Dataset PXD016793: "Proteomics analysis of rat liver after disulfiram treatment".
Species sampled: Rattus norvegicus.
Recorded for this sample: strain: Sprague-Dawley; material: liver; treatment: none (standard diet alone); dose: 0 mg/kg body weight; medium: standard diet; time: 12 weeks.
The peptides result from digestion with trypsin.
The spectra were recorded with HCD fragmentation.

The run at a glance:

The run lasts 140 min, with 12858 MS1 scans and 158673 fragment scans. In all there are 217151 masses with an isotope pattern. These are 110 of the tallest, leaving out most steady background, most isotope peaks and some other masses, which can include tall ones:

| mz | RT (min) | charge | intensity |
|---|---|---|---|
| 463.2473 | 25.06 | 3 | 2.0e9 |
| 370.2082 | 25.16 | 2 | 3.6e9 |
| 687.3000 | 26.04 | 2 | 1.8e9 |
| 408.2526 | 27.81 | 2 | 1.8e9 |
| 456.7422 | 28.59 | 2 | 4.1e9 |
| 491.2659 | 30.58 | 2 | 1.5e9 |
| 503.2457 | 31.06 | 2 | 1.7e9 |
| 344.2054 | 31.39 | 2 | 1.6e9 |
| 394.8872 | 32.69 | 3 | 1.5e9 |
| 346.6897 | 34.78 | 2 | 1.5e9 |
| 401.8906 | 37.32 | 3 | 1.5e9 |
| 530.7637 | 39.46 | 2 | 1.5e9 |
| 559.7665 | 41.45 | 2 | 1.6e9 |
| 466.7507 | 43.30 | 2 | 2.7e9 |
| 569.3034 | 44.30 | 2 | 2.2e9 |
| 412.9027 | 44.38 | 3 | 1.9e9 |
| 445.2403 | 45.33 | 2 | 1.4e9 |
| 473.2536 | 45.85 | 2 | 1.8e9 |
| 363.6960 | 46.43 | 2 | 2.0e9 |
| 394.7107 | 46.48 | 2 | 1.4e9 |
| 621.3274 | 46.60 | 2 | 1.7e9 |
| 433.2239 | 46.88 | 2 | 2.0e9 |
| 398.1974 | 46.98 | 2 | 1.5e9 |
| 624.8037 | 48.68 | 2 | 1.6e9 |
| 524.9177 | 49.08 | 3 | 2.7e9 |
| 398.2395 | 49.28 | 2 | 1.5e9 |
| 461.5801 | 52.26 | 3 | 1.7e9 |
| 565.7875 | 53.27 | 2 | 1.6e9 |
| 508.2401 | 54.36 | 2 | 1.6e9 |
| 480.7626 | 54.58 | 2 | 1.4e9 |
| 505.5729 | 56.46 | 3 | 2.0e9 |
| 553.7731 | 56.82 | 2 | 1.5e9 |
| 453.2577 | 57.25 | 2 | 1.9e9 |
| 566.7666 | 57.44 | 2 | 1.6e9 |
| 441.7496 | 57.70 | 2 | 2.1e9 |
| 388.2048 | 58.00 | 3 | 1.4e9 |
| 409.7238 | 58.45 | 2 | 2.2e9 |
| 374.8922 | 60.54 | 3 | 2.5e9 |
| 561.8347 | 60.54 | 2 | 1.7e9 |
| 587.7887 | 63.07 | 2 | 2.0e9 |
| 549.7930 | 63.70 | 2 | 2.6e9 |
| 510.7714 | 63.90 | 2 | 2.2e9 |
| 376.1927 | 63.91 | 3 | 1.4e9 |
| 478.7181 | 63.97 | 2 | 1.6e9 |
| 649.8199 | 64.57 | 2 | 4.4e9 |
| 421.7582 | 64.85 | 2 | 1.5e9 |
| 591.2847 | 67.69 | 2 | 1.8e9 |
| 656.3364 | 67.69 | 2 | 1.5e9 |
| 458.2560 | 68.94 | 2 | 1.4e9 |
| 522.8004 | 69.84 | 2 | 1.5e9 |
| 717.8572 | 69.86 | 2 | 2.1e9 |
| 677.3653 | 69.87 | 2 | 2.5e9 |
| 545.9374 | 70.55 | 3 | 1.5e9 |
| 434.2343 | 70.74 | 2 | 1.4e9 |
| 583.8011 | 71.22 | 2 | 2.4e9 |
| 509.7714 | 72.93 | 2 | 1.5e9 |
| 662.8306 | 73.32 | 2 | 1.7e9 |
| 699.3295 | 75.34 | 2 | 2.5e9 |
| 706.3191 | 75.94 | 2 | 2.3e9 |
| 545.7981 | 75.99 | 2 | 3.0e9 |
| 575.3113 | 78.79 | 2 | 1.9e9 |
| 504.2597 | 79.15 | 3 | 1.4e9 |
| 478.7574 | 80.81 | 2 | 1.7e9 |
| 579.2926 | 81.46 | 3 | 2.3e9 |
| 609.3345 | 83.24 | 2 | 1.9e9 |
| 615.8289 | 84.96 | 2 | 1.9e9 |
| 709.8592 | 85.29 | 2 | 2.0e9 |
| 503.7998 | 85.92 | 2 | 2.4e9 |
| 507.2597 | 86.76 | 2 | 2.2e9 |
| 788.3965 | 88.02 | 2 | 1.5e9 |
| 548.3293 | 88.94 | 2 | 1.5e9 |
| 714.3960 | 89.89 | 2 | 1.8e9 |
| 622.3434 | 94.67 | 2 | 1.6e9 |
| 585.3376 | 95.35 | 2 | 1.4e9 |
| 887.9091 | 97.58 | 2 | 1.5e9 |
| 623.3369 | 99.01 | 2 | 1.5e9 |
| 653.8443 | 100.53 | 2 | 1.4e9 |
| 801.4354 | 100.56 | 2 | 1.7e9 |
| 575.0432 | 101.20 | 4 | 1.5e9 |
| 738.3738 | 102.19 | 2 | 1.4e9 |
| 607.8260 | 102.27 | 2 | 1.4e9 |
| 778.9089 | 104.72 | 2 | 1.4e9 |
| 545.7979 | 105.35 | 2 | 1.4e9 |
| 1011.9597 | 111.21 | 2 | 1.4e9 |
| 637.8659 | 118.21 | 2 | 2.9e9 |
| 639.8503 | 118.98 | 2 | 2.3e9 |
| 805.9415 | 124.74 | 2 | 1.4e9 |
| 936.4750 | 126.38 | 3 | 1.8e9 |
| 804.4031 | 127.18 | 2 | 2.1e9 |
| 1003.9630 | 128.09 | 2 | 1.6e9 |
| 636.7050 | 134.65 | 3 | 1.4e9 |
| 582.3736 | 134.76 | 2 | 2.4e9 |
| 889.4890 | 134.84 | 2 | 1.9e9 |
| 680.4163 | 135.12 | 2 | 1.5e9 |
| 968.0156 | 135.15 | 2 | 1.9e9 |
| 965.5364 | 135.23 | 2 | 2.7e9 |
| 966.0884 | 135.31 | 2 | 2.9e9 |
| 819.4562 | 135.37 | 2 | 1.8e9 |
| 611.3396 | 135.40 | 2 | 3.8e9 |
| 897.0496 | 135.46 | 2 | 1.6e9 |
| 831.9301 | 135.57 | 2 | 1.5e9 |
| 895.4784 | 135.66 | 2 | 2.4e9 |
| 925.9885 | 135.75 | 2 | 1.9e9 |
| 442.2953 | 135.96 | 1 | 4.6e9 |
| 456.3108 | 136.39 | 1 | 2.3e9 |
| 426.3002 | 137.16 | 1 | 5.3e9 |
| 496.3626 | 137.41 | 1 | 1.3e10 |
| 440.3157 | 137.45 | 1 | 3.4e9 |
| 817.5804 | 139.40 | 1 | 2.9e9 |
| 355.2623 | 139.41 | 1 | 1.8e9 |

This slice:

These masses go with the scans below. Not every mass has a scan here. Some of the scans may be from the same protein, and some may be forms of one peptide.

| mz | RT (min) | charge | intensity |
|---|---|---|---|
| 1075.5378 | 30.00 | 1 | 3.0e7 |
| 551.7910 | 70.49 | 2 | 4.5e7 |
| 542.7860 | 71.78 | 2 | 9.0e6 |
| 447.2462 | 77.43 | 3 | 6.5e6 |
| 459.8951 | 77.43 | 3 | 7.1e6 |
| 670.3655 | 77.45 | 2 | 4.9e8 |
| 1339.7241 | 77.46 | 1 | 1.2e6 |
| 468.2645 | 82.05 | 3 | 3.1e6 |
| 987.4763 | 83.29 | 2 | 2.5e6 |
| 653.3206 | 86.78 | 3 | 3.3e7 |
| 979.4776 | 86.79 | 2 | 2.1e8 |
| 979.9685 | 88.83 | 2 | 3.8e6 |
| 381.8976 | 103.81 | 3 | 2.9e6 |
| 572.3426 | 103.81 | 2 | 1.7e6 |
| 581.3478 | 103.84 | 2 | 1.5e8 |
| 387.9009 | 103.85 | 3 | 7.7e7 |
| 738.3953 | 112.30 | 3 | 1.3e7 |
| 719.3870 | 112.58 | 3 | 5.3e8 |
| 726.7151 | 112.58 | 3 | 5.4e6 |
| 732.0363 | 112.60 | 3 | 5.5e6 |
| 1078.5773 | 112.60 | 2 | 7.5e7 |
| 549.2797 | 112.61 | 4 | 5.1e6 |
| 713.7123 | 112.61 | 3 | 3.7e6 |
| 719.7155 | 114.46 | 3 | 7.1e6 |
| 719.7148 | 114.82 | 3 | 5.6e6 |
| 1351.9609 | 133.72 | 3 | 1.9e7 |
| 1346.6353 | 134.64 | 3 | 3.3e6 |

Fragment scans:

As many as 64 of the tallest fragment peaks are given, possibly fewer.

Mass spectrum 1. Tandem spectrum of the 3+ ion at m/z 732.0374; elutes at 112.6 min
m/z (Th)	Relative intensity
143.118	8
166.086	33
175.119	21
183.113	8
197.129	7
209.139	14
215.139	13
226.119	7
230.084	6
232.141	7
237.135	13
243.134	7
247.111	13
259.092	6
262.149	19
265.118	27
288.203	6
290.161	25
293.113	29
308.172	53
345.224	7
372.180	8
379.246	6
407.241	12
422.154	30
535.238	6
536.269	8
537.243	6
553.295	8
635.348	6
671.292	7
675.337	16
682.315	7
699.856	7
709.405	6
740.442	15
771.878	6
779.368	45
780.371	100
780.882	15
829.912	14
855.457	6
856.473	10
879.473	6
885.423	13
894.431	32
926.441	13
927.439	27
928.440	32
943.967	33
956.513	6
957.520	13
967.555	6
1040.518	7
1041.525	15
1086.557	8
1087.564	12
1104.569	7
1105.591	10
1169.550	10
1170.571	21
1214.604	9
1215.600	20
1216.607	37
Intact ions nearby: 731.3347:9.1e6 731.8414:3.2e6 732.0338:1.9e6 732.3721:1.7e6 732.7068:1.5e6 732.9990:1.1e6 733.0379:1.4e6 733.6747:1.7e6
Possible sequences: {"GIHVEVPGAEAENLGPLQVAR with a calcium ion in place of two protons (+37.947 Da) (unlocalised)": 0.40}
Source protein: Electron transfer flavoprotein subunit beta (Etfb, Q68FU3), if the peptide is right
Assignments: 175.119 y1 | 345.224 y3 | 740.442 y7 | 967.555 y9 | 780.371 y15++ | 829.912 y16++ | 894.431 y17++ | 943.967 y18++ | 675.337 y19+++ | 308.172 b3 | 407.241 b4 | 635.348 b6 | 671.292 b13++ | 885.423 y17-H2O++ | 290.161 b3-H2O | 143.118 a2 | 379.246 a4 | 226.119 int. PGA

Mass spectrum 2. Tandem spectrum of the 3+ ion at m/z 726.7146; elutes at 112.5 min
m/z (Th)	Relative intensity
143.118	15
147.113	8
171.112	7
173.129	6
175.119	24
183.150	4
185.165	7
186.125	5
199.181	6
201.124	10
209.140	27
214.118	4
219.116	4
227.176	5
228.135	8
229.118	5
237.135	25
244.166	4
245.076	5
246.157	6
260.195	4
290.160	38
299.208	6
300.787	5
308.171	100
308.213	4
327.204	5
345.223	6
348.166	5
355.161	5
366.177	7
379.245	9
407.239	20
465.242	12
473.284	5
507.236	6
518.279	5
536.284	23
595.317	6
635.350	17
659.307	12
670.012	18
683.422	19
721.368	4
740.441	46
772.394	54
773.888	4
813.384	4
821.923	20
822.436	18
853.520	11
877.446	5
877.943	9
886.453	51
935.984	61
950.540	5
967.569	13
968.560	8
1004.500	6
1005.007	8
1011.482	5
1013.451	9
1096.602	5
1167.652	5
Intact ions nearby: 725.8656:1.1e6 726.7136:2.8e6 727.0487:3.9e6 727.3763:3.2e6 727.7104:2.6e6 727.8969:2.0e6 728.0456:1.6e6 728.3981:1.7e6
Possible sequences: {"GIHVEVPGAEAENLGPLQVAR with a sodium ion in place of a proton (+21.982 Da); the site is not settled": 0.90}
Source protein: Electron transfer flavoprotein subunit beta (Etfb, Q68FU3)
Assignments: 175.119 y1 | 246.157 y2 | 345.223 y3 | 473.284 y4 | 683.422 y6 | 740.441 y7 | 853.520 y8 | 967.569 y9 | 1096.602 y10 | 1167.652 y11 | 772.394 y15++ | 821.923 y16++ | 886.453 y17++ | 935.984 y18++ | 1004.500 y19++ | 670.012 y19+++ | 171.112 b2 | 308.171 b3 | 407.239 b4 | 536.284 b5 | 635.350 b6 | 1011.482 b10 | 950.540 y9-NH3 | 877.446 y17-H2O++ | 877.943 y17-NH3++ | 290.160 b3-H2O | 518.279 b5-H2O | 143.118 a2 | 379.245 a4 | 201.124 int. VE-CO | 209.140 int. HV-CO | 228.135 int. NL | 229.118 int. VE | 237.135 int. HV | 348.166 int. HVE-H2O | 366.177 int. HVE | 465.242 int. HVEV | 1005.007 y19++ 13C

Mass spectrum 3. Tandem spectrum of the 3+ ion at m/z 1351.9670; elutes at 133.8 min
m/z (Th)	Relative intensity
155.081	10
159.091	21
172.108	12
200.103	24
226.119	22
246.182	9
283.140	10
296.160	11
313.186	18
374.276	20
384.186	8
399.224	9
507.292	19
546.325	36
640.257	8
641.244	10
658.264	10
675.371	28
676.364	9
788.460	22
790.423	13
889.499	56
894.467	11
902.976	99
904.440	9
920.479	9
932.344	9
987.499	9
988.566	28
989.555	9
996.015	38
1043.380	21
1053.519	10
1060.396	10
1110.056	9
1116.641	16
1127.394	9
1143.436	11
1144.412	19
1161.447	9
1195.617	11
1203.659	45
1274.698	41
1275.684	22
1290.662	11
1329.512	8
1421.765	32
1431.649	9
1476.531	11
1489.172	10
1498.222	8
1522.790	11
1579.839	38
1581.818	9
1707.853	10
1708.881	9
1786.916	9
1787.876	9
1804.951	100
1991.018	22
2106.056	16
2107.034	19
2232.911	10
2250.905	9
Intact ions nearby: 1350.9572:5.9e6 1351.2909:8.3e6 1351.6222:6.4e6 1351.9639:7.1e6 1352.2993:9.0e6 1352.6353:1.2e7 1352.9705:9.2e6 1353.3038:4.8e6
Possible sequences: {"QAIDDDC(cam)NQTGQM(ox)TAGLLDWPQGTFASQVTLEGDKVK": 0.99}
Source protein: Electron transfer flavoprotein subunit beta (Etfb, Q68FU3)
Assignments: 246.182 y2 | 374.276 y3 | 546.325 y5 | 675.371 y6 | 788.460 y7 | 889.499 y8 | 988.566 y9 | 1116.641 y10 | 1203.659 y11 | 1274.698 y12 | 1421.765 y13 | 1522.790 y14 | 1579.839 y15 | 790.423 y15++ | 1804.951 y17 | 902.976 y17++ | 1991.018 y18 | 996.015 y18++ | 2106.056 y19 | 1053.519 y19++ | 1110.056 y20++ | 200.103 b2 | 313.186 b3 | 658.264 b6 | 932.344 b8 | 1060.396 b9 | 1161.447 b10 | 1786.916 y17-H2O | 894.467 y17-NH3++ | 987.499 y18-NH3++ | 296.160 b3-NH3 | 640.257 b6-H2O | 641.244 b6-NH3 | 1043.380 b9-NH3 | 1143.436 b10-H2O | 1144.412 b10-NH3 | 1329.512 b12-NH3 | 1476.531 b13-NH3 | 2232.911 b20-NH3 | 172.108 a2 | 226.119 int. PQ | 283.140 int. PQG | 384.186 int. PQGT | 399.224 int. GLLD | 159.091 Imm-W

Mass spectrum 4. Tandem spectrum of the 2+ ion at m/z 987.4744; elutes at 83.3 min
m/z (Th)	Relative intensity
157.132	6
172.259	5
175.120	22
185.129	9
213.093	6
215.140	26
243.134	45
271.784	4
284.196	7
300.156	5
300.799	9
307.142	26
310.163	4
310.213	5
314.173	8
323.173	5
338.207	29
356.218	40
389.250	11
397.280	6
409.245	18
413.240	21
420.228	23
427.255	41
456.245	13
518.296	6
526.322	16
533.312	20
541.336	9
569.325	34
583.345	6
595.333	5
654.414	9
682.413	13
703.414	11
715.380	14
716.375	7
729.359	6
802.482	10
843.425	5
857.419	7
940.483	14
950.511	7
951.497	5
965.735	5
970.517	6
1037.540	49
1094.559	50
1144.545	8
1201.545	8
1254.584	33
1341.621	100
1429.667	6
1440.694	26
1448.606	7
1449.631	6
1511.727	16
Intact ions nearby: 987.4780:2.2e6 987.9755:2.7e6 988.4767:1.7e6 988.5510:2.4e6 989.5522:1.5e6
Possible sequences: {"EIIAVSC(cam)GP(ox)PQC(cam)QETIR": 0.35, "EIIAVSC(cam)GPP(ox)QC(cam)QETIR": 0.35}
Source protein: Electron transfer flavoprotein subunit beta (Etfb, Q68FU3), if the peptide is right
Assignments (best match): 175.120 y1 | 389.250 y3 | 518.296 y4 | 1144.545 y9 | 1201.545 y10 | 1448.606 y12 | 243.134 b2 | 356.218 b3 | 427.255 b4 | 526.322 b5 | 857.419 y15-H2O++ | 338.207 b3-H2O | 409.245 b4-H2O | 215.140 a2 | 284.196 int. IAV | 397.280 int. IIAV

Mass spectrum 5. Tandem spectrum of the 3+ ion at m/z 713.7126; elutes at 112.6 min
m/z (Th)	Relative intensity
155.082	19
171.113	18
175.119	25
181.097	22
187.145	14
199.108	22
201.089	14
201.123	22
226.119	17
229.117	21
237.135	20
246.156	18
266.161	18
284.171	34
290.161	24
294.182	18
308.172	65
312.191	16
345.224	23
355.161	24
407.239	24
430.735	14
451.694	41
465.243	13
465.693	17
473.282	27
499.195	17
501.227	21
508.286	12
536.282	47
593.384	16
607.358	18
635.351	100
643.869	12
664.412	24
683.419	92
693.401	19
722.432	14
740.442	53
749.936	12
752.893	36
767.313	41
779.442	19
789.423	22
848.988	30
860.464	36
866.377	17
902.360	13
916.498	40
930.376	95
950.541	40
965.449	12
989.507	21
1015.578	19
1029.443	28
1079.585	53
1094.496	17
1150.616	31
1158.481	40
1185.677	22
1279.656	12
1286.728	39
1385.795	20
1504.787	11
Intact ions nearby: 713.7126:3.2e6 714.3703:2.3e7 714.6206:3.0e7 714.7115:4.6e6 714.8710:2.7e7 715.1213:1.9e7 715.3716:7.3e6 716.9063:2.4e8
Compared with scan 2, the neutral mass is about 39.01 Da lighter. The peaks in common include that scan's b5, b6, y1, y2, y3, y4, y6 and y7. Moved by the same mass, divided by the ion's charge: that scan's y15++ to 752.893.
Possible sequences: {"GIHVEVPGAEAEN(-nh3)LGPLQVAR": 0.75}
Source protein: Electron transfer flavoprotein subunit beta (Etfb, Q68FU3), if the peptide is right
Assignments: 175.119 y1 | 246.156 y2 | 345.224 y3 | 473.282 y4 | 683.419 y6 | 740.442 y7 | 950.541 y9 | 1079.585 y10 | 1150.616 y11 | 1279.656 y12 | 1504.787 y15 | 752.893 y15++ | 171.113 b2 | 308.172 b3 | 407.239 b4 | 536.282 b5 | 635.351 b6 | 789.423 b8 | 860.464 b9 | 430.735 b9++ | 989.507 b10 | 290.161 b3-H2O | 508.286 a5 | 607.358 a6 | 155.082 int. PG | 201.089 int. AE | 201.123 int. VE-CO | 226.119 int. PGA | 229.117 int. VE | 237.135 int. HV | 355.161 int. PGAE | 465.243 int. HVEV

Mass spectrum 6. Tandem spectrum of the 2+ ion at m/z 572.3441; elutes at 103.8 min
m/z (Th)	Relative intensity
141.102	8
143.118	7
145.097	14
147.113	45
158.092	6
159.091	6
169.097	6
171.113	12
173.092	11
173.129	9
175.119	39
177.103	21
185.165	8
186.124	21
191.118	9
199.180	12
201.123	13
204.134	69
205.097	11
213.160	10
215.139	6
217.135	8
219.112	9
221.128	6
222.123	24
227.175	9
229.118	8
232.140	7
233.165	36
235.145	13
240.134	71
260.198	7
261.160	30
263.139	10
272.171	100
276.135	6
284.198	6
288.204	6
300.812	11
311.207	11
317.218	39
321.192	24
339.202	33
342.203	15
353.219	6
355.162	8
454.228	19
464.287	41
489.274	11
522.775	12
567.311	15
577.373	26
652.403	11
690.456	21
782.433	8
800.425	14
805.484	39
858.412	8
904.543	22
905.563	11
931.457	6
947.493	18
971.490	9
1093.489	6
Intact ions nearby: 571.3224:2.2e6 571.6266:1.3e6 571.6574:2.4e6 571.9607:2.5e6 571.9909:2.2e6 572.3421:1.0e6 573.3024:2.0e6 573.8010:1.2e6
Possible sequences: {"(pyro)-EKVDLLFLGK": 0.70}
Source protein: Electron transfer flavoprotein subunit beta (Etfb, Q68FU3), if the peptide is right
Assignments: 147.113 y1 | 204.134 y2 | 317.218 y3 | 464.287 y4 | 577.373 y5 | 690.456 y6 | 805.484 y7 | 904.543 y8 | 240.134 b2 | 339.202 b3 | 454.228 b4 | 567.311 b5 | 186.124 y2-H2O | 222.123 b2-H2O | 321.192 b3-H2O | 311.207 a3 | 143.118 int. LG-CO | 171.113 int. LG | 199.180 int. LL-CO | 201.123 int. DL-CO | 227.175 int. LL | 229.118 int. DL | 233.165 int. LF-CO | 261.160 int. LF | 342.203 int. DLL | 489.274 int. DLLF

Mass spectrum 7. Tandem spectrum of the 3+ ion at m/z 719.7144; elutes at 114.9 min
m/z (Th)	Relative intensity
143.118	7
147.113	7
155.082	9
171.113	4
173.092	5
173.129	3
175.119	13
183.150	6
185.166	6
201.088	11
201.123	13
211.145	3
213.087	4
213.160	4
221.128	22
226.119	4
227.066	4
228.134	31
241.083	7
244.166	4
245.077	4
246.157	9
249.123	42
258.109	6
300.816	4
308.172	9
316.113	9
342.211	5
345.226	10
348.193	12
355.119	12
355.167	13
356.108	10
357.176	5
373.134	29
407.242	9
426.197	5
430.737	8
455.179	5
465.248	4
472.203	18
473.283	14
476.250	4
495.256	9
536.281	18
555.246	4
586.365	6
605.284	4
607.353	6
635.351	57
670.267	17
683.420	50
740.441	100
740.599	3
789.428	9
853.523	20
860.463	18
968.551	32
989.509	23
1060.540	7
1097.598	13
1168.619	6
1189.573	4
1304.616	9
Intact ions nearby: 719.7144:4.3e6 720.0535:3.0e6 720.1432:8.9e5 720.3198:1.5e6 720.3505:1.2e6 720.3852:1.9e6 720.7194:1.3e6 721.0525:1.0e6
Against scan 2, the neutral mass is about 21.00 Da lighter. Recurring here: that scan's b6, y1, y2, y3, y4, y6, y7 and y8.
Possible sequences: {"GIHVEVPGAEAEN(deam)LGPLQVAR": 0.99}
Source protein: Electron transfer flavoprotein subunit beta (Etfb, Q68FU3)
Assignments: 175.119 y1 | 246.157 y2 | 345.226 y3 | 473.283 y4 | 586.365 y5 | 683.420 y6 | 342.211 y6++ | 740.441 y7 | 853.523 y8 | 968.551 y9 | 1097.598 y10 | 1168.619 y11 | 171.113 b2 | 308.172 b3 | 407.242 b4 | 536.281 b5 | 635.351 b6 | 789.428 b8 | 860.463 b9 | 430.737 b9++ | 989.509 b10 | 495.256 b10++ | 1060.540 b11 | 1189.573 b12 | 1304.616 b13 | 143.118 a2 | 607.353 a6 | 155.082 int. PG | 173.092 int. AE-CO | 183.150 int. PL-CO | 201.088 int. AE | 211.145 int. PL | 226.119 int. PGA | 227.066 int. EN(deam)-H2O | 228.134 int. QV | 245.077 int. EN(deam) | 258.109 int. GAE | 316.113 int. AEN(deam) | 426.197 int. PGAEA | 465.248 int. HVEV

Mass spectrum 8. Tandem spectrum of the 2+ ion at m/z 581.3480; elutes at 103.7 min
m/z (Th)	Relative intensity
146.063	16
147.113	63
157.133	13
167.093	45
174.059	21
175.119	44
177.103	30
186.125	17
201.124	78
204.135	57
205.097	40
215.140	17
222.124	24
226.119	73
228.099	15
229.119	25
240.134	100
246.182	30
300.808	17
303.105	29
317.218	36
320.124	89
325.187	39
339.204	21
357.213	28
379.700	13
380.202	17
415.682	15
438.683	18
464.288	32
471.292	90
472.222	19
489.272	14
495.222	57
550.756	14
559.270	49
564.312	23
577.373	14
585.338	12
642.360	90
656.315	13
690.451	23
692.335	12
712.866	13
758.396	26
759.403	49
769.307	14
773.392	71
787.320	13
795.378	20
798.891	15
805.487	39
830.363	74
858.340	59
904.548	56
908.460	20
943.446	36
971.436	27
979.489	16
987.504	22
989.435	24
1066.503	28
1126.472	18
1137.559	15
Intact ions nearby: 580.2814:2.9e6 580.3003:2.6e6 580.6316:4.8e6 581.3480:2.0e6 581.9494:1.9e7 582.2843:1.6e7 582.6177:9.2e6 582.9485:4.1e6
Possible sequences: {"EKVDLLFLGK": 0.99}
Source protein: Electron transfer flavoprotein subunit beta (Etfb, Q68FU3)
Assignments: 147.113 y1 | 204.135 y2 | 317.218 y3 | 464.288 y4 | 577.373 y5 | 690.451 y6 | 805.487 y7 | 904.548 y8 | 357.213 b3 | 186.125 y2-H2O | 240.134 b2-H2O | 339.204 b3-H2O | 489.272 int. DLLF

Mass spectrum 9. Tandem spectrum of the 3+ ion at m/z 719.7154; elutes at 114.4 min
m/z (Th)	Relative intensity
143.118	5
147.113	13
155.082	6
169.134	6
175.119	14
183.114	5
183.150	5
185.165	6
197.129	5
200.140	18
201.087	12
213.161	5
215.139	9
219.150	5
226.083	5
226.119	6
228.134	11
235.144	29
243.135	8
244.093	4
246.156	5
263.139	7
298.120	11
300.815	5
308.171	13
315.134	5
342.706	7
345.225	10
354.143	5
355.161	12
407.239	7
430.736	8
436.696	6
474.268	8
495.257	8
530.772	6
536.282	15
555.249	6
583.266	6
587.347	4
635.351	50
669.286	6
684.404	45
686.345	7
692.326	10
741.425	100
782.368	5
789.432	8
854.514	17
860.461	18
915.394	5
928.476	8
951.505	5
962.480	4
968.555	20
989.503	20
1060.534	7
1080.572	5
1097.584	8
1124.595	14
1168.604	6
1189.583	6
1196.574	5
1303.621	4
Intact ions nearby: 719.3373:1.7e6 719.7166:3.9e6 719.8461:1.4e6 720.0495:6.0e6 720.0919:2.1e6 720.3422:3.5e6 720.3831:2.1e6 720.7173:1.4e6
The same precursor as scan 7. A modification may sit on another residue here, which would move the fragments between the two sites. The peaks in common include scan 7's b10++, b11, b12, y1, y2, y3, y9 and y10.
Possible sequences: {"GIHVEVPGAEAENLGPLQ(deam)VAR": 0.99}
Source protein: Electron transfer flavoprotein subunit beta (Etfb, Q68FU3)
Assignments: 175.119 y1 | 246.156 y2 | 345.225 y3 | 474.268 y4 | 587.347 y5 | 684.404 y6 | 342.706 y6++ | 741.425 y7 | 854.514 y8 | 968.555 y9 | 1097.584 y10 | 308.171 b3 | 407.239 b4 | 536.282 b5 | 635.351 b6 | 789.432 b8 | 860.461 b9 | 430.736 b9++ | 989.503 b10 | 495.257 b10++ | 1060.534 b11 | 530.772 b11++ | 1189.583 b12 | 1303.621 b13 | 1080.572 y10-NH3 | 143.118 a2 | 155.082 int. PG | 169.134 int. VP-CO | 197.129 int. VP | 200.140 int. NL-CO | 201.087 int. AE | 215.139 int. LQ(deam)-CO | 226.083 int. EN-H2O | 226.119 int. PGA | 228.134 int. NL | 243.135 int. LQ(deam) | 244.093 int. EN | 355.161 int. PGAE

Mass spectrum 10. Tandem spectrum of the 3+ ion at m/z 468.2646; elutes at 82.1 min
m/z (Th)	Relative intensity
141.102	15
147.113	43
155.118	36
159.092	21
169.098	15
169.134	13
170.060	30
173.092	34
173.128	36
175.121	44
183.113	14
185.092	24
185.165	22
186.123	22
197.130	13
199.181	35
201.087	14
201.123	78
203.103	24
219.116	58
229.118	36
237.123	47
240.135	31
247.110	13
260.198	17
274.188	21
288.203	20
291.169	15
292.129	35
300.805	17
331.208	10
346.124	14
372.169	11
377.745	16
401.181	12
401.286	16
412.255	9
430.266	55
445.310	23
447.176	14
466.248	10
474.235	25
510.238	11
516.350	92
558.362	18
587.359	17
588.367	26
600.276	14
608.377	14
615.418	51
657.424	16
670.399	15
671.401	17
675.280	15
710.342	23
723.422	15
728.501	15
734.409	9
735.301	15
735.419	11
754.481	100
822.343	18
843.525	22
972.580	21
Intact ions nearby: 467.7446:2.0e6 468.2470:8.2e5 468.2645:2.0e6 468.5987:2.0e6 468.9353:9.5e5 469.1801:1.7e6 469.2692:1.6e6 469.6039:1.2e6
Possible sequences: {"VETTEDLVAK(cam)LK": 0.90}
Source protein: Electron transfer flavoprotein subunit beta (Etfb, Q68FU3)
Assignments: 147.113 y1 | 260.198 y2 | 445.310 y3 | 516.350 y4 | 615.418 y5 | 728.501 y6 | 843.525 y7 | 972.580 y8 | 229.118 b2 | 675.280 b6 | 201.123 a2 | 346.124 int. TED

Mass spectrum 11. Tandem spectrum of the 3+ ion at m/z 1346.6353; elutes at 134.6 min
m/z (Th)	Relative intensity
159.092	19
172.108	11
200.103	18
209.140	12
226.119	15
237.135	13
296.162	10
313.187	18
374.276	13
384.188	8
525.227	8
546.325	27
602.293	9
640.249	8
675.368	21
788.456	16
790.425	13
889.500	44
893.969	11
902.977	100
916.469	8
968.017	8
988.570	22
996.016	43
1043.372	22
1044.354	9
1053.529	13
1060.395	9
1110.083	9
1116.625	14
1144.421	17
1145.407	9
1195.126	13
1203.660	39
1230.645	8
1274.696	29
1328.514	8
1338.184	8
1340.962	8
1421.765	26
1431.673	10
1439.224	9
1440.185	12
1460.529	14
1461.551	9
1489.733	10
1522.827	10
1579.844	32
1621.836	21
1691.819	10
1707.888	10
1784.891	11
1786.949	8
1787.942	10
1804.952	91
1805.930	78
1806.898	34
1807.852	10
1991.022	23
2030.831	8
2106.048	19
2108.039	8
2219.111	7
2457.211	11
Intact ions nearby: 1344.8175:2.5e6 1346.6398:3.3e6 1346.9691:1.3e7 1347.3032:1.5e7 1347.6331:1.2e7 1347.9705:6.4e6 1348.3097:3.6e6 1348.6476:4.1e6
Relative to scan 3, this peptide measures about 16.00 Da lighter. Recurring here: scan 3's y15, y15++, y17, y17++, y18, y18++, y19 and y19++.
Possible sequences: {"QAIDDDC(cam)NQTGQMTAGLLDWPQGTFASQVTLEGDKVK": 0.99}
Source protein: Electron transfer flavoprotein subunit beta (Etfb, Q68FU3)
Assignments: 374.276 y3 | 546.325 y5 | 675.368 y6 | 788.456 y7 | 889.500 y8 | 988.570 y9 | 1116.625 y10 | 1203.660 y11 | 1274.696 y12 | 1421.765 y13 | 1522.827 y14 | 1579.844 y15 | 790.425 y15++ | 1707.888 y16 | 1804.952 y17 | 902.977 y17++ | 1991.022 y18 | 996.016 y18++ | 2106.048 y19 | 1053.529 y19++ | 1110.083 y20++ | 1195.126 y22++ | 1230.645 y23++ | 1439.224 y27++ | 200.103 b2 | 313.187 b3 | 1060.395 b9 | 1786.949 y17-H2O | 893.969 y17-H2O++ | 1338.184 y25-NH3++ | 296.162 b3-NH3 | 525.227 b5-H2O | 1043.372 b9-NH3 | 1144.421 b10-NH3 | 1328.514 b12-H2O | 1460.529 b13-NH3 | 2030.831 b19-NH3 | 172.108 a2 | 1340.962 p-NH3+++ | 226.119 int. PQ | 384.188 int. PQGT | 602.293 int. PQGTFA | 159.092 Imm-W | 1787.942 y17-H2O 13C

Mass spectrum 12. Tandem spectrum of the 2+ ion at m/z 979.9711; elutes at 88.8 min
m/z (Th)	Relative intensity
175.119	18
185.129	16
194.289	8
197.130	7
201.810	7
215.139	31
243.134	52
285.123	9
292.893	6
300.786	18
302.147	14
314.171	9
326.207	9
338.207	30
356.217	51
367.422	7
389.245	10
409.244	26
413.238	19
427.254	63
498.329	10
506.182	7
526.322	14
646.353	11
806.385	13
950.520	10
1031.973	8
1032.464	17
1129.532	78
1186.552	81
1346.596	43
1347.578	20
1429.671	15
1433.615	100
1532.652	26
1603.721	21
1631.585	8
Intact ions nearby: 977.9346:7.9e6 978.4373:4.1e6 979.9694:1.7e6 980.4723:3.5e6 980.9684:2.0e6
Possible sequences: {"EIIAVSC(cam)GPPQ(deam)C(cam)QETIR": 0.95}
Source protein: Electron transfer flavoprotein subunit beta (Etfb, Q68FU3)
Assignments: 175.119 y1 | 389.245 y3 | 646.353 y5 | 806.385 y6 | 1129.532 y9 | 1186.552 y10 | 1346.596 y11 | 1433.615 y12 | 1603.721 y14 | 243.134 b2 | 356.217 b3 | 427.254 b4 | 526.322 b5 | 338.207 b3-H2O | 409.244 b4-H2O | 215.139 a2 | 498.329 a5 | 185.129 int. IA

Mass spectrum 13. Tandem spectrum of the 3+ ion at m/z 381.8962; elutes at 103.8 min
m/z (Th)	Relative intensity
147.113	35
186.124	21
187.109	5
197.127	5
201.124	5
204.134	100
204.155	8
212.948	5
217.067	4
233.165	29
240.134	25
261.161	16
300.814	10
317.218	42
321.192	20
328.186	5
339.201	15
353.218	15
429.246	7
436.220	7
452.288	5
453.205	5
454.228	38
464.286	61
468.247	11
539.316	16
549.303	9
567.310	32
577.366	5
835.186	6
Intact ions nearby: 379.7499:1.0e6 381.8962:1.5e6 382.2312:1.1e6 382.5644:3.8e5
Relative to scan 8, the neutral mass is about 18.01 Da lighter. Shared peaks include scan 8's y1, y2, y3, y4 and y5. Shifted by that mass: scan 8's b3 to 339.201.
Possible sequences: {"(pyro)-EKVDLLFLGK": 0.70}
Source protein: Electron transfer flavoprotein subunit beta (Etfb, Q68FU3), if the peptide is right
Assignments: 147.113 y1 | 204.134 y2 | 317.218 y3 | 464.286 y4 | 577.366 y5 | 240.134 b2 | 339.201 b3 | 454.228 b4 | 567.310 b5 | 186.124 y2-H2O | 187.109 y2-NH3 | 321.192 b3-H2O | 436.220 b4-H2O | 549.303 b5-H2O | 539.316 a5 | 233.165 int. LF-CO | 261.161 int. LF | 328.186 int. VDL

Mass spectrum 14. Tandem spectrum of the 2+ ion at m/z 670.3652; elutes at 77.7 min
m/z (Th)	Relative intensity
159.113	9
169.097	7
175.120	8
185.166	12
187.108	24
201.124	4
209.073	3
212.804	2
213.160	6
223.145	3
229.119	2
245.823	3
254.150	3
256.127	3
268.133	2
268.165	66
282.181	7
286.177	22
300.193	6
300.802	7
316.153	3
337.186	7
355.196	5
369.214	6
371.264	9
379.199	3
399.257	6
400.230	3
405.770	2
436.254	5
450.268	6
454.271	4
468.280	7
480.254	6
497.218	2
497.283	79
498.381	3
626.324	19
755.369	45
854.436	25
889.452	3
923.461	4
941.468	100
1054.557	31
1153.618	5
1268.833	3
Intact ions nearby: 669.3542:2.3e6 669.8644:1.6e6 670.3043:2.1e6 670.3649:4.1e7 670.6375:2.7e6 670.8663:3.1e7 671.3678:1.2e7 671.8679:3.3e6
Possible sequences: {"VSVISVEEPPQR": 0.99}
Source protein: Electron transfer flavoprotein subunit beta (Etfb, Q68FU3)
Assignments: 175.120 y1 | 400.230 y3 | 497.283 y4 | 626.324 y5 | 755.369 y6 | 854.436 y7 | 941.468 y8 | 1054.557 y9 | 1153.618 y10 | 187.108 b2 | 286.177 b3 | 399.257 b4 | 480.254 y4-NH3 | 923.461 y8-H2O | 169.097 b2-H2O | 268.165 b3-H2O | 468.280 b5-H2O | 159.113 a2 | 371.264 a4 | 185.166 int. VI-CO | 201.124 int. IS | 213.160 int. VI | 229.119 int. VE | 282.181 int. SVI-H2O | 300.193 int. SVI

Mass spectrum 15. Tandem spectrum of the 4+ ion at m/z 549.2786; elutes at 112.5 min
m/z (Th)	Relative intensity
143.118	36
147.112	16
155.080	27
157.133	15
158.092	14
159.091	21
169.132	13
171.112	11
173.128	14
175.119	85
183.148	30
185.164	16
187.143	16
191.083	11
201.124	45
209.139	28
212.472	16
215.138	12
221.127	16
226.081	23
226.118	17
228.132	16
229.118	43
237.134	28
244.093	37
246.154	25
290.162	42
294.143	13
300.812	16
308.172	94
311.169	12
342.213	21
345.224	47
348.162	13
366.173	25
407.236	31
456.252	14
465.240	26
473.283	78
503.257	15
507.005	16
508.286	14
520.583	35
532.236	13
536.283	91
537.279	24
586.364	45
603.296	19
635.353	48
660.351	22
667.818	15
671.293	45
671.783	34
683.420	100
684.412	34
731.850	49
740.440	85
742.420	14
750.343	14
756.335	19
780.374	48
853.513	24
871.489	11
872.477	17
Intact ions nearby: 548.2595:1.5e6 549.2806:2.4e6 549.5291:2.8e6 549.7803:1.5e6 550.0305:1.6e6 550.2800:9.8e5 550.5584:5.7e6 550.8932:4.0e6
Compared with scan 2, this peptide measures about 15.96 Da heavier. Shared peaks include scan 2's b6, y1, y2, y3, y4, y6, y7 and y8. Moved by the same mass, divided by the ion's charge: that scan's y15++ to 780.374.
Possible sequences: {"GIHVEVPGAEAENLGPLQVAR + a calcium ion in place of two protons (+37.947 Da) (site open)": 0.90}
Source protein: Electron transfer flavoprotein subunit beta (Etfb, Q68FU3)
Assignments: 175.119 y1 | 246.154 y2 | 345.224 y3 | 473.283 y4 | 586.364 y5 | 683.420 y6 | 342.213 y6++ | 740.440 y7 | 853.513 y8 | 603.296 y11++ | 667.818 y12++ | 731.850 y14++ | 780.374 y15++ | 171.112 b2 | 308.172 b3 | 407.236 b4 | 536.283 b5 | 635.353 b6 | 671.293 b13++ | 756.335 b15++ | 158.092 y1-NH3 | 456.252 y4-NH3 | 290.162 b3-H2O | 143.118 a2 | 508.286 a5 | 155.080 int. PG | 201.124 int. VE-CO | 209.139 int. HV-CO | 226.118 int. PGA | 228.132 int. NL | 229.118 int. VE | 237.134 int. HV | 366.173 int. HVE

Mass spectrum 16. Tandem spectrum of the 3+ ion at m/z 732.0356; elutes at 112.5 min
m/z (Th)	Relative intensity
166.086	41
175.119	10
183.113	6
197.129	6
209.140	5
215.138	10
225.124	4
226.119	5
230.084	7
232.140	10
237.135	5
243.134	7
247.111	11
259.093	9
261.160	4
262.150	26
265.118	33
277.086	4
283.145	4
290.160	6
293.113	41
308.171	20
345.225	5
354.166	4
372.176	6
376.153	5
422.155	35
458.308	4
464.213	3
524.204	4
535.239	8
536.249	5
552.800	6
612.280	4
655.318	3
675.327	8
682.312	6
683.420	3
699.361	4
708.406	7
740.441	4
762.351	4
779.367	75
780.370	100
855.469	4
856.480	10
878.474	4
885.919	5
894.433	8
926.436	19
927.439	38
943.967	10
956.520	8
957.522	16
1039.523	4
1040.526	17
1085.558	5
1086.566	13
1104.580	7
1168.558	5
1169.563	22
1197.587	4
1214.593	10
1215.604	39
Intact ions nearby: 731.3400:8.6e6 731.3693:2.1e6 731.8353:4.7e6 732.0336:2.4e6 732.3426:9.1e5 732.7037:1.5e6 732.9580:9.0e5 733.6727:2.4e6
Possible sequences: unknown

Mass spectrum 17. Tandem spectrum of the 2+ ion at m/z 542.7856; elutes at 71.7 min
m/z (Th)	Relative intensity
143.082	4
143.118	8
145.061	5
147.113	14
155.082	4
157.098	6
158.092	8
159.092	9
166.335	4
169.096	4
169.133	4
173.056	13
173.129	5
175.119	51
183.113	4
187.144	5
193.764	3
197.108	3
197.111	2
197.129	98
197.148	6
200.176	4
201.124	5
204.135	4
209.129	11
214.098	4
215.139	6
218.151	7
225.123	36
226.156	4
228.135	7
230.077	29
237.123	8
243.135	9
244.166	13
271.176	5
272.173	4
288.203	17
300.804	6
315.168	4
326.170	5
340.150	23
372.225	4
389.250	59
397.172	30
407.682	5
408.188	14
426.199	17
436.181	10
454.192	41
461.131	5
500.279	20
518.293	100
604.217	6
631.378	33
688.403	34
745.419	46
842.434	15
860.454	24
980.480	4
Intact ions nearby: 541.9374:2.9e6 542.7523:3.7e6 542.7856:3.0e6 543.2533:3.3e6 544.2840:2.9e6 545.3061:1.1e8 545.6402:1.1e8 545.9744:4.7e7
Possible sequences: {"(pyro)-EIDGGLETIR": 0.75}
Source protein: Electron transfer flavoprotein subunit beta (Etfb, Q68FU3), if the peptide is right
Assignments: 175.119 y1 | 288.203 y2 | 389.250 y3 | 518.293 y4 | 631.378 y5 | 688.403 y6 | 745.419 y7 | 860.454 y8 | 225.123 b2 | 340.150 b3 | 397.172 b4 | 454.192 b5 | 158.092 y1-NH3 | 271.176 y2-NH3 | 372.225 y3-NH3 | 500.279 y4-H2O | 842.434 y8-H2O | 436.181 b5-H2O | 197.129 a2 | 426.199 a5 | 145.061 int. DG-CO | 173.056 int. DG | 187.144 int. TI-CO | 215.139 int. TI | 228.135 int. GGL | 230.077 int. DGG | 243.135 int. LE

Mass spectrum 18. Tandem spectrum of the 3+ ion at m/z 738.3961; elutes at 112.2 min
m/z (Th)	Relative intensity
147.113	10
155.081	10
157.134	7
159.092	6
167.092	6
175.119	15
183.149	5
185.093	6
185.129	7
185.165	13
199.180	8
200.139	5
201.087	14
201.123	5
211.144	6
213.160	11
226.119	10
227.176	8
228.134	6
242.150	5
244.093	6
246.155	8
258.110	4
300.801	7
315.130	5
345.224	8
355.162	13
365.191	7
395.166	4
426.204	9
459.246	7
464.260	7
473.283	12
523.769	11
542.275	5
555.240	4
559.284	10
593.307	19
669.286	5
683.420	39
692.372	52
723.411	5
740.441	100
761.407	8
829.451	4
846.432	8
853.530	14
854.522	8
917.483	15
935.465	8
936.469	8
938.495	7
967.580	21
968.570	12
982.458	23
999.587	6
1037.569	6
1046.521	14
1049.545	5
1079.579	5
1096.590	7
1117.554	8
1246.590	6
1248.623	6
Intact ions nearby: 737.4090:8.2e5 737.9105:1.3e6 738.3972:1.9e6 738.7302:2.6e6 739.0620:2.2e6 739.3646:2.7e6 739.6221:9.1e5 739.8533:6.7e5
Against scan 15, this peptide measures about 19.08 Da heavier. The peaks in common include scan 15's y1, y2, y3, y4, y6, y7 and y8.
Possible sequences: {"GIH(cam)VEVPGAEAENLGPLQVAR": 0.55, "(cam)-GIHVEVPGAEAENLGPLQVAR": 0.15}
Source protein: Electron transfer flavoprotein subunit beta (Etfb, Q68FU3), if the peptide is right
Assignments (best match): 175.119 y1 | 246.155 y2 | 345.224 y3 | 473.283 y4 | 683.420 y6 | 740.441 y7 | 853.530 y8 | 967.580 y9 | 1096.590 y10 | 761.407 y15++ | 365.191 b3 | 464.260 b4 | 593.307 b5 | 692.372 b6 | 846.432 b8 | 917.483 b9 | 459.246 b9++ | 1046.521 b10 | 523.769 b10++ | 1117.554 b11 | 559.284 b11++ | 1246.590 b12 | 723.411 y7-NH3 | 1079.579 y10-NH3 | 155.081 int. PG | 183.149 int. PL-CO | 200.139 int. NL-CO | 201.087 int. AE | 211.144 int. PL | 226.119 int. PGA | 228.134 int. NL | 242.150 int. LQ | 244.093 int. EN | 258.110 int. GAE | 315.130 int. AEN | 355.162 int. PGAE | 555.240 int. PGAEAE

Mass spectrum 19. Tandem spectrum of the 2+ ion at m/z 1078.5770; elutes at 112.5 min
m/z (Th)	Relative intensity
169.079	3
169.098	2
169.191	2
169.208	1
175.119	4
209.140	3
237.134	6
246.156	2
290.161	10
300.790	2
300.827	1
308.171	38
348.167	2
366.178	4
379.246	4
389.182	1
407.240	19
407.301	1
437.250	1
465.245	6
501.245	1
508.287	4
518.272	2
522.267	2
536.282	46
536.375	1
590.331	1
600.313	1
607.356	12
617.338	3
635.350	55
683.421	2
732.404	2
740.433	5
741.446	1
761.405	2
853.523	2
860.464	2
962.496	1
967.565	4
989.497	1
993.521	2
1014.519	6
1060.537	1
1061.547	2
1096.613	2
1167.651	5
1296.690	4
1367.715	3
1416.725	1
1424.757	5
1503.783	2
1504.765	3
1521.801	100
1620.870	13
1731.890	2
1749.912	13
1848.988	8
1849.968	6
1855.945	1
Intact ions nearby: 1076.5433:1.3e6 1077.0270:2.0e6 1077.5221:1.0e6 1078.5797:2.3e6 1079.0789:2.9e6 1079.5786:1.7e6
Compared with scan 7, the neutral mass is about 0.98 Da lighter. Recurring here: scan 7's b9, b10, b11, y1, y2, y6, y7 and y8. Shifted by that mass: scan 7's y9 to 967.565, y10 to 1096.613, y11 to 1167.651.
Possible sequences: {"GIHVEVPGAEAENLGPLQVAR": 0.99}
Source protein: Electron transfer flavoprotein subunit beta (Etfb, Q68FU3)
Assignments: 175.119 y1 | 246.156 y2 | 683.421 y6 | 740.433 y7 | 853.523 y8 | 967.565 y9 | 1096.613 y10 | 1167.651 y11 | 1296.690 y12 | 1367.715 y13 | 1424.757 y14 | 1521.801 y15 | 761.405 y15++ | 1620.870 y16 | 1749.912 y17 | 1848.988 y18 | 993.521 y19++ | 308.171 b3 | 407.240 b4 | 536.282 b5 | 635.350 b6 | 732.404 b7 | 860.464 b9 | 989.497 b10 | 1060.537 b11 | 1416.725 b14 | 1503.783 y15-H2O | 1504.765 y15-NH3 | 1731.890 y17-H2O | 290.161 b3-H2O | 518.272 b5-H2O | 617.338 b6-H2O | 379.246 a4 | 508.287 a5 | 607.356 a6 | 209.140 int. HV-CO | 237.134 int. HV | 348.167 int. HVE-H2O | 366.178 int. HVE | 465.245 int. HVEV

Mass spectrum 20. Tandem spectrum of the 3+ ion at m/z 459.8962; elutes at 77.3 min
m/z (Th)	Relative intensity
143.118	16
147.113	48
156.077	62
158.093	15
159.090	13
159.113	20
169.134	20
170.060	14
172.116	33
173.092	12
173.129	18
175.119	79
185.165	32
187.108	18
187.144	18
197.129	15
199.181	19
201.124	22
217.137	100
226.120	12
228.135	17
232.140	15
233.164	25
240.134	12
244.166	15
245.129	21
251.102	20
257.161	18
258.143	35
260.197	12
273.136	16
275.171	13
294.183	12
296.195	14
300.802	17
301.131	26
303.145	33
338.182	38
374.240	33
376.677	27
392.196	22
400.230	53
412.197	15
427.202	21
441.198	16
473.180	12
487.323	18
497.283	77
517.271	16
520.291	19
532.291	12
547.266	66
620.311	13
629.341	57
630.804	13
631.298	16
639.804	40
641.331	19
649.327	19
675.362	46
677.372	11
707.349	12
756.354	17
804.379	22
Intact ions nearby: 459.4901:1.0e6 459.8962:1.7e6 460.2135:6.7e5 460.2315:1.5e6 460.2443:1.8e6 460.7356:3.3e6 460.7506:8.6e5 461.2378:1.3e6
Possible sequences: {"VSVISVEEPPQR + a calcium ion in place of two protons (+37.947 Da) (site open)": 0.35}
Source protein: Electron transfer flavoprotein subunit beta (Etfb, Q68FU3), if the peptide is right
Assignments: 175.119 y1 | 400.230 y3 | 497.283 y4 | 639.804 y11++ | 187.108 b2 | 158.093 y1-NH3 | 630.804 y11-H2O++ | 159.113 a2

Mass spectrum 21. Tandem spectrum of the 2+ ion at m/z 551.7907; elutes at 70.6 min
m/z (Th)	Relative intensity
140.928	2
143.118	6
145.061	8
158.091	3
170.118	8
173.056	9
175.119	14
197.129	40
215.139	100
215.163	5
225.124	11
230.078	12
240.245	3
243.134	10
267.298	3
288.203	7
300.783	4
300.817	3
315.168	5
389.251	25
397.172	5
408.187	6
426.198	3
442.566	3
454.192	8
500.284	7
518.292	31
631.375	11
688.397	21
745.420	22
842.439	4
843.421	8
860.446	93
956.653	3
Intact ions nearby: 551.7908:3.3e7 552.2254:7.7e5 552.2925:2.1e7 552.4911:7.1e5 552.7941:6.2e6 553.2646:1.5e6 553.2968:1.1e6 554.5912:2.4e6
Possible sequences: {"EIDGGLETIR": 0.99}
Source protein: Electron transfer flavoprotein subunit beta (Etfb, Q68FU3)
Assignments: 175.119 y1 | 288.203 y2 | 389.251 y3 | 518.292 y4 | 631.375 y5 | 688.397 y6 | 745.420 y7 | 860.446 y8 | 243.134 b2 | 158.091 y1-NH3 | 500.284 y4-H2O | 842.439 y8-H2O | 843.421 y8-NH3 | 225.124 b2-H2O | 397.172 b4-H2O | 454.192 b5-H2O | 215.139 a2 | 145.061 int. DG-CO | 173.056 int. DG | 230.078 int. DGG

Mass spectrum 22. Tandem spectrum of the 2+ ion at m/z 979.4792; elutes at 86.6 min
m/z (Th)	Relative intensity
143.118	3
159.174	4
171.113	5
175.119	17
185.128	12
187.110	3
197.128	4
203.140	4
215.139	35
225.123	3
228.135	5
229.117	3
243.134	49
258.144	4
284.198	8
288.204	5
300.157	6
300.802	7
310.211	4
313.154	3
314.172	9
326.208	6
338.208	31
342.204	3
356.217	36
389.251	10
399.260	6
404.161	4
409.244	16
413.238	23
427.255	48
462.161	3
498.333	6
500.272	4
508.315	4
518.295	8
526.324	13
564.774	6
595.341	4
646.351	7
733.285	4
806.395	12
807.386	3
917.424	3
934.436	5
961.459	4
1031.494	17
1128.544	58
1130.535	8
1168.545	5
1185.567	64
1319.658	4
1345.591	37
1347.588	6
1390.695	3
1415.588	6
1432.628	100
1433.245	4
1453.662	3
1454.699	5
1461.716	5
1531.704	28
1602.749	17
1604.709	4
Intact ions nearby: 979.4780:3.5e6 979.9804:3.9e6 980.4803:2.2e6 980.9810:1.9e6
Against scan 12, the neutral mass is about 0.98 Da lighter. The peaks in common include scan 12's b2, b3, b4, b5, y1, y3 and y5. Moved by the same mass: that scan's y9 to 1128.544, y10 to 1185.567, y11 to 1345.591, y12 to 1432.628, y14 to 1602.749.
Possible sequences: {"EIIAVSC(cam)GPPQC(cam)QETIR": 0.99}
Source protein: Electron transfer flavoprotein subunit beta (Etfb, Q68FU3)
Assignments: 175.119 y1 | 288.204 y2 | 389.251 y3 | 518.295 y4 | 646.351 y5 | 934.436 y7 | 1031.494 y8 | 1128.544 y9 | 564.774 y9++ | 1185.567 y10 | 1345.591 y11 | 1432.628 y12 | 1531.704 y13 | 1602.749 y14 | 243.134 b2 | 356.217 b3 | 427.255 b4 | 526.324 b5 | 917.424 y7-NH3 | 1168.545 y10-NH3 | 1415.588 y12-NH3 | 225.123 b2-H2O | 338.208 b3-H2O | 409.244 b4-H2O | 508.315 b5-H2O | 595.341 b6-H2O | 215.139 a2 | 399.260 a4 | 143.118 int. AV-CO | 171.113 int. AV | 185.128 int. IA | 258.144 int. AVS | 284.198 int. IAV | 404.161 int. VSC(cam)G

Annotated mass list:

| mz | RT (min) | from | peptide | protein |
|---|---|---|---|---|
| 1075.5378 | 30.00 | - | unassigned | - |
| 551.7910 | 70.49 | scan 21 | EIDGGLETIR | Etfb |
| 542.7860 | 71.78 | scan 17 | (pyro)-EIDGGLETIR (uncertain) | Etfb, if the peptide is right |
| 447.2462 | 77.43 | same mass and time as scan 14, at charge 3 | VSVISVEEPPQR | Etfb |
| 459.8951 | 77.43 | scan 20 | VSVISVEEPPQR, carrying a calcium ion in place of two protons (+37.947 Da) at an undetermined site (only a guess) | Etfb, if the peptide is right |
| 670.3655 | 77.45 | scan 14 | VSVISVEEPPQR | Etfb |
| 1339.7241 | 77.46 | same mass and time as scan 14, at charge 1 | VSVISVEEPPQR | Etfb |
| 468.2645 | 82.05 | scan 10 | VETTEDLVAK(cam)LK | Etfb |
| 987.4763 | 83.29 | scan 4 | EIIAVSC(cam)GP(ox)PQC(cam)QETIR (only a guess) | Etfb, if the peptide is right |
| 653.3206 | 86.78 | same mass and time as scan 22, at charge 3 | EIIAVSC(cam)GPPQC(cam)QETIR | Etfb |
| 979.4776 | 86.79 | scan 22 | EIIAVSC(cam)GPPQC(cam)QETIR | Etfb |
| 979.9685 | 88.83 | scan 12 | EIIAVSC(cam)GPPQ(deam)C(cam)QETIR | Etfb |
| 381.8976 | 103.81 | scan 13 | (pyro)-EKVDLLFLGK (uncertain) | Etfb, if the peptide is right |
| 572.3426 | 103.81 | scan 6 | (pyro)-EKVDLLFLGK (uncertain) | Etfb, if the peptide is right |
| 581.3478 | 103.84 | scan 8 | EKVDLLFLGK | Etfb |
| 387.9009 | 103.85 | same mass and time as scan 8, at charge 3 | EKVDLLFLGK | Etfb |
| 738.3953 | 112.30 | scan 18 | GIH(cam)VEVPGAEAENLGPLQVAR (uncertain) | Etfb, if the peptide is right |
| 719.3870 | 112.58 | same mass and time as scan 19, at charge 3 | GIHVEVPGAEAENLGPLQVAR | Etfb |
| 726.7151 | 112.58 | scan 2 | GIHVEVPGAEAENLGPLQVAR, carrying a sodium ion in place of a proton (+21.982 Da) at an undetermined site | Etfb |
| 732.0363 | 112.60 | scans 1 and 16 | GIHVEVPGAEAENLGPLQVAR, carrying a calcium ion in place of two protons (+37.947 Da) at an undetermined site (only a guess) | Etfb, if the peptide is right |
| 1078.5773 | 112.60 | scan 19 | GIHVEVPGAEAENLGPLQVAR | Etfb |
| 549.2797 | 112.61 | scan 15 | GIHVEVPGAEAENLGPLQVAR, carrying a calcium ion in place of two protons (+37.947 Da) at an undetermined site | Etfb |
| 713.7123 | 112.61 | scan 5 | GIHVEVPGAEAEN(-nh3)LGPLQVAR (uncertain) | Etfb, if the peptide is right |
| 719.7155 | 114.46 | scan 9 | GIHVEVPGAEAENLGPLQ(deam)VAR | Etfb |
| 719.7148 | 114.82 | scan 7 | GIHVEVPGAEAEN(deam)LGPLQVAR | Etfb |
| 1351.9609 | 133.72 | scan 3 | QAIDDDC(cam)NQTGQM(ox)TAGLLDWPQGTFASQVTLEGDKVK | Etfb |
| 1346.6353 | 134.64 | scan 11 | QAIDDDC(cam)NQTGQMTAGLLDWPQGTFASQVTLEGDKVK | Etfb |

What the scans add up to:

- Scans 2, 3, 7, 8, 9, 10, 11, 12, 14, 15, 19, 21 and 22: 7 peptides of Electron transfer flavoprotein subunit beta (Etfb, Q68FU3). These scans cover residues 60-76, 86-106, 115-161, 165-174, 222-233 and 239-250 of its 255 residues. Scans 1, 4, 5, 6, 13, 17, 18 and 20 may belong here too.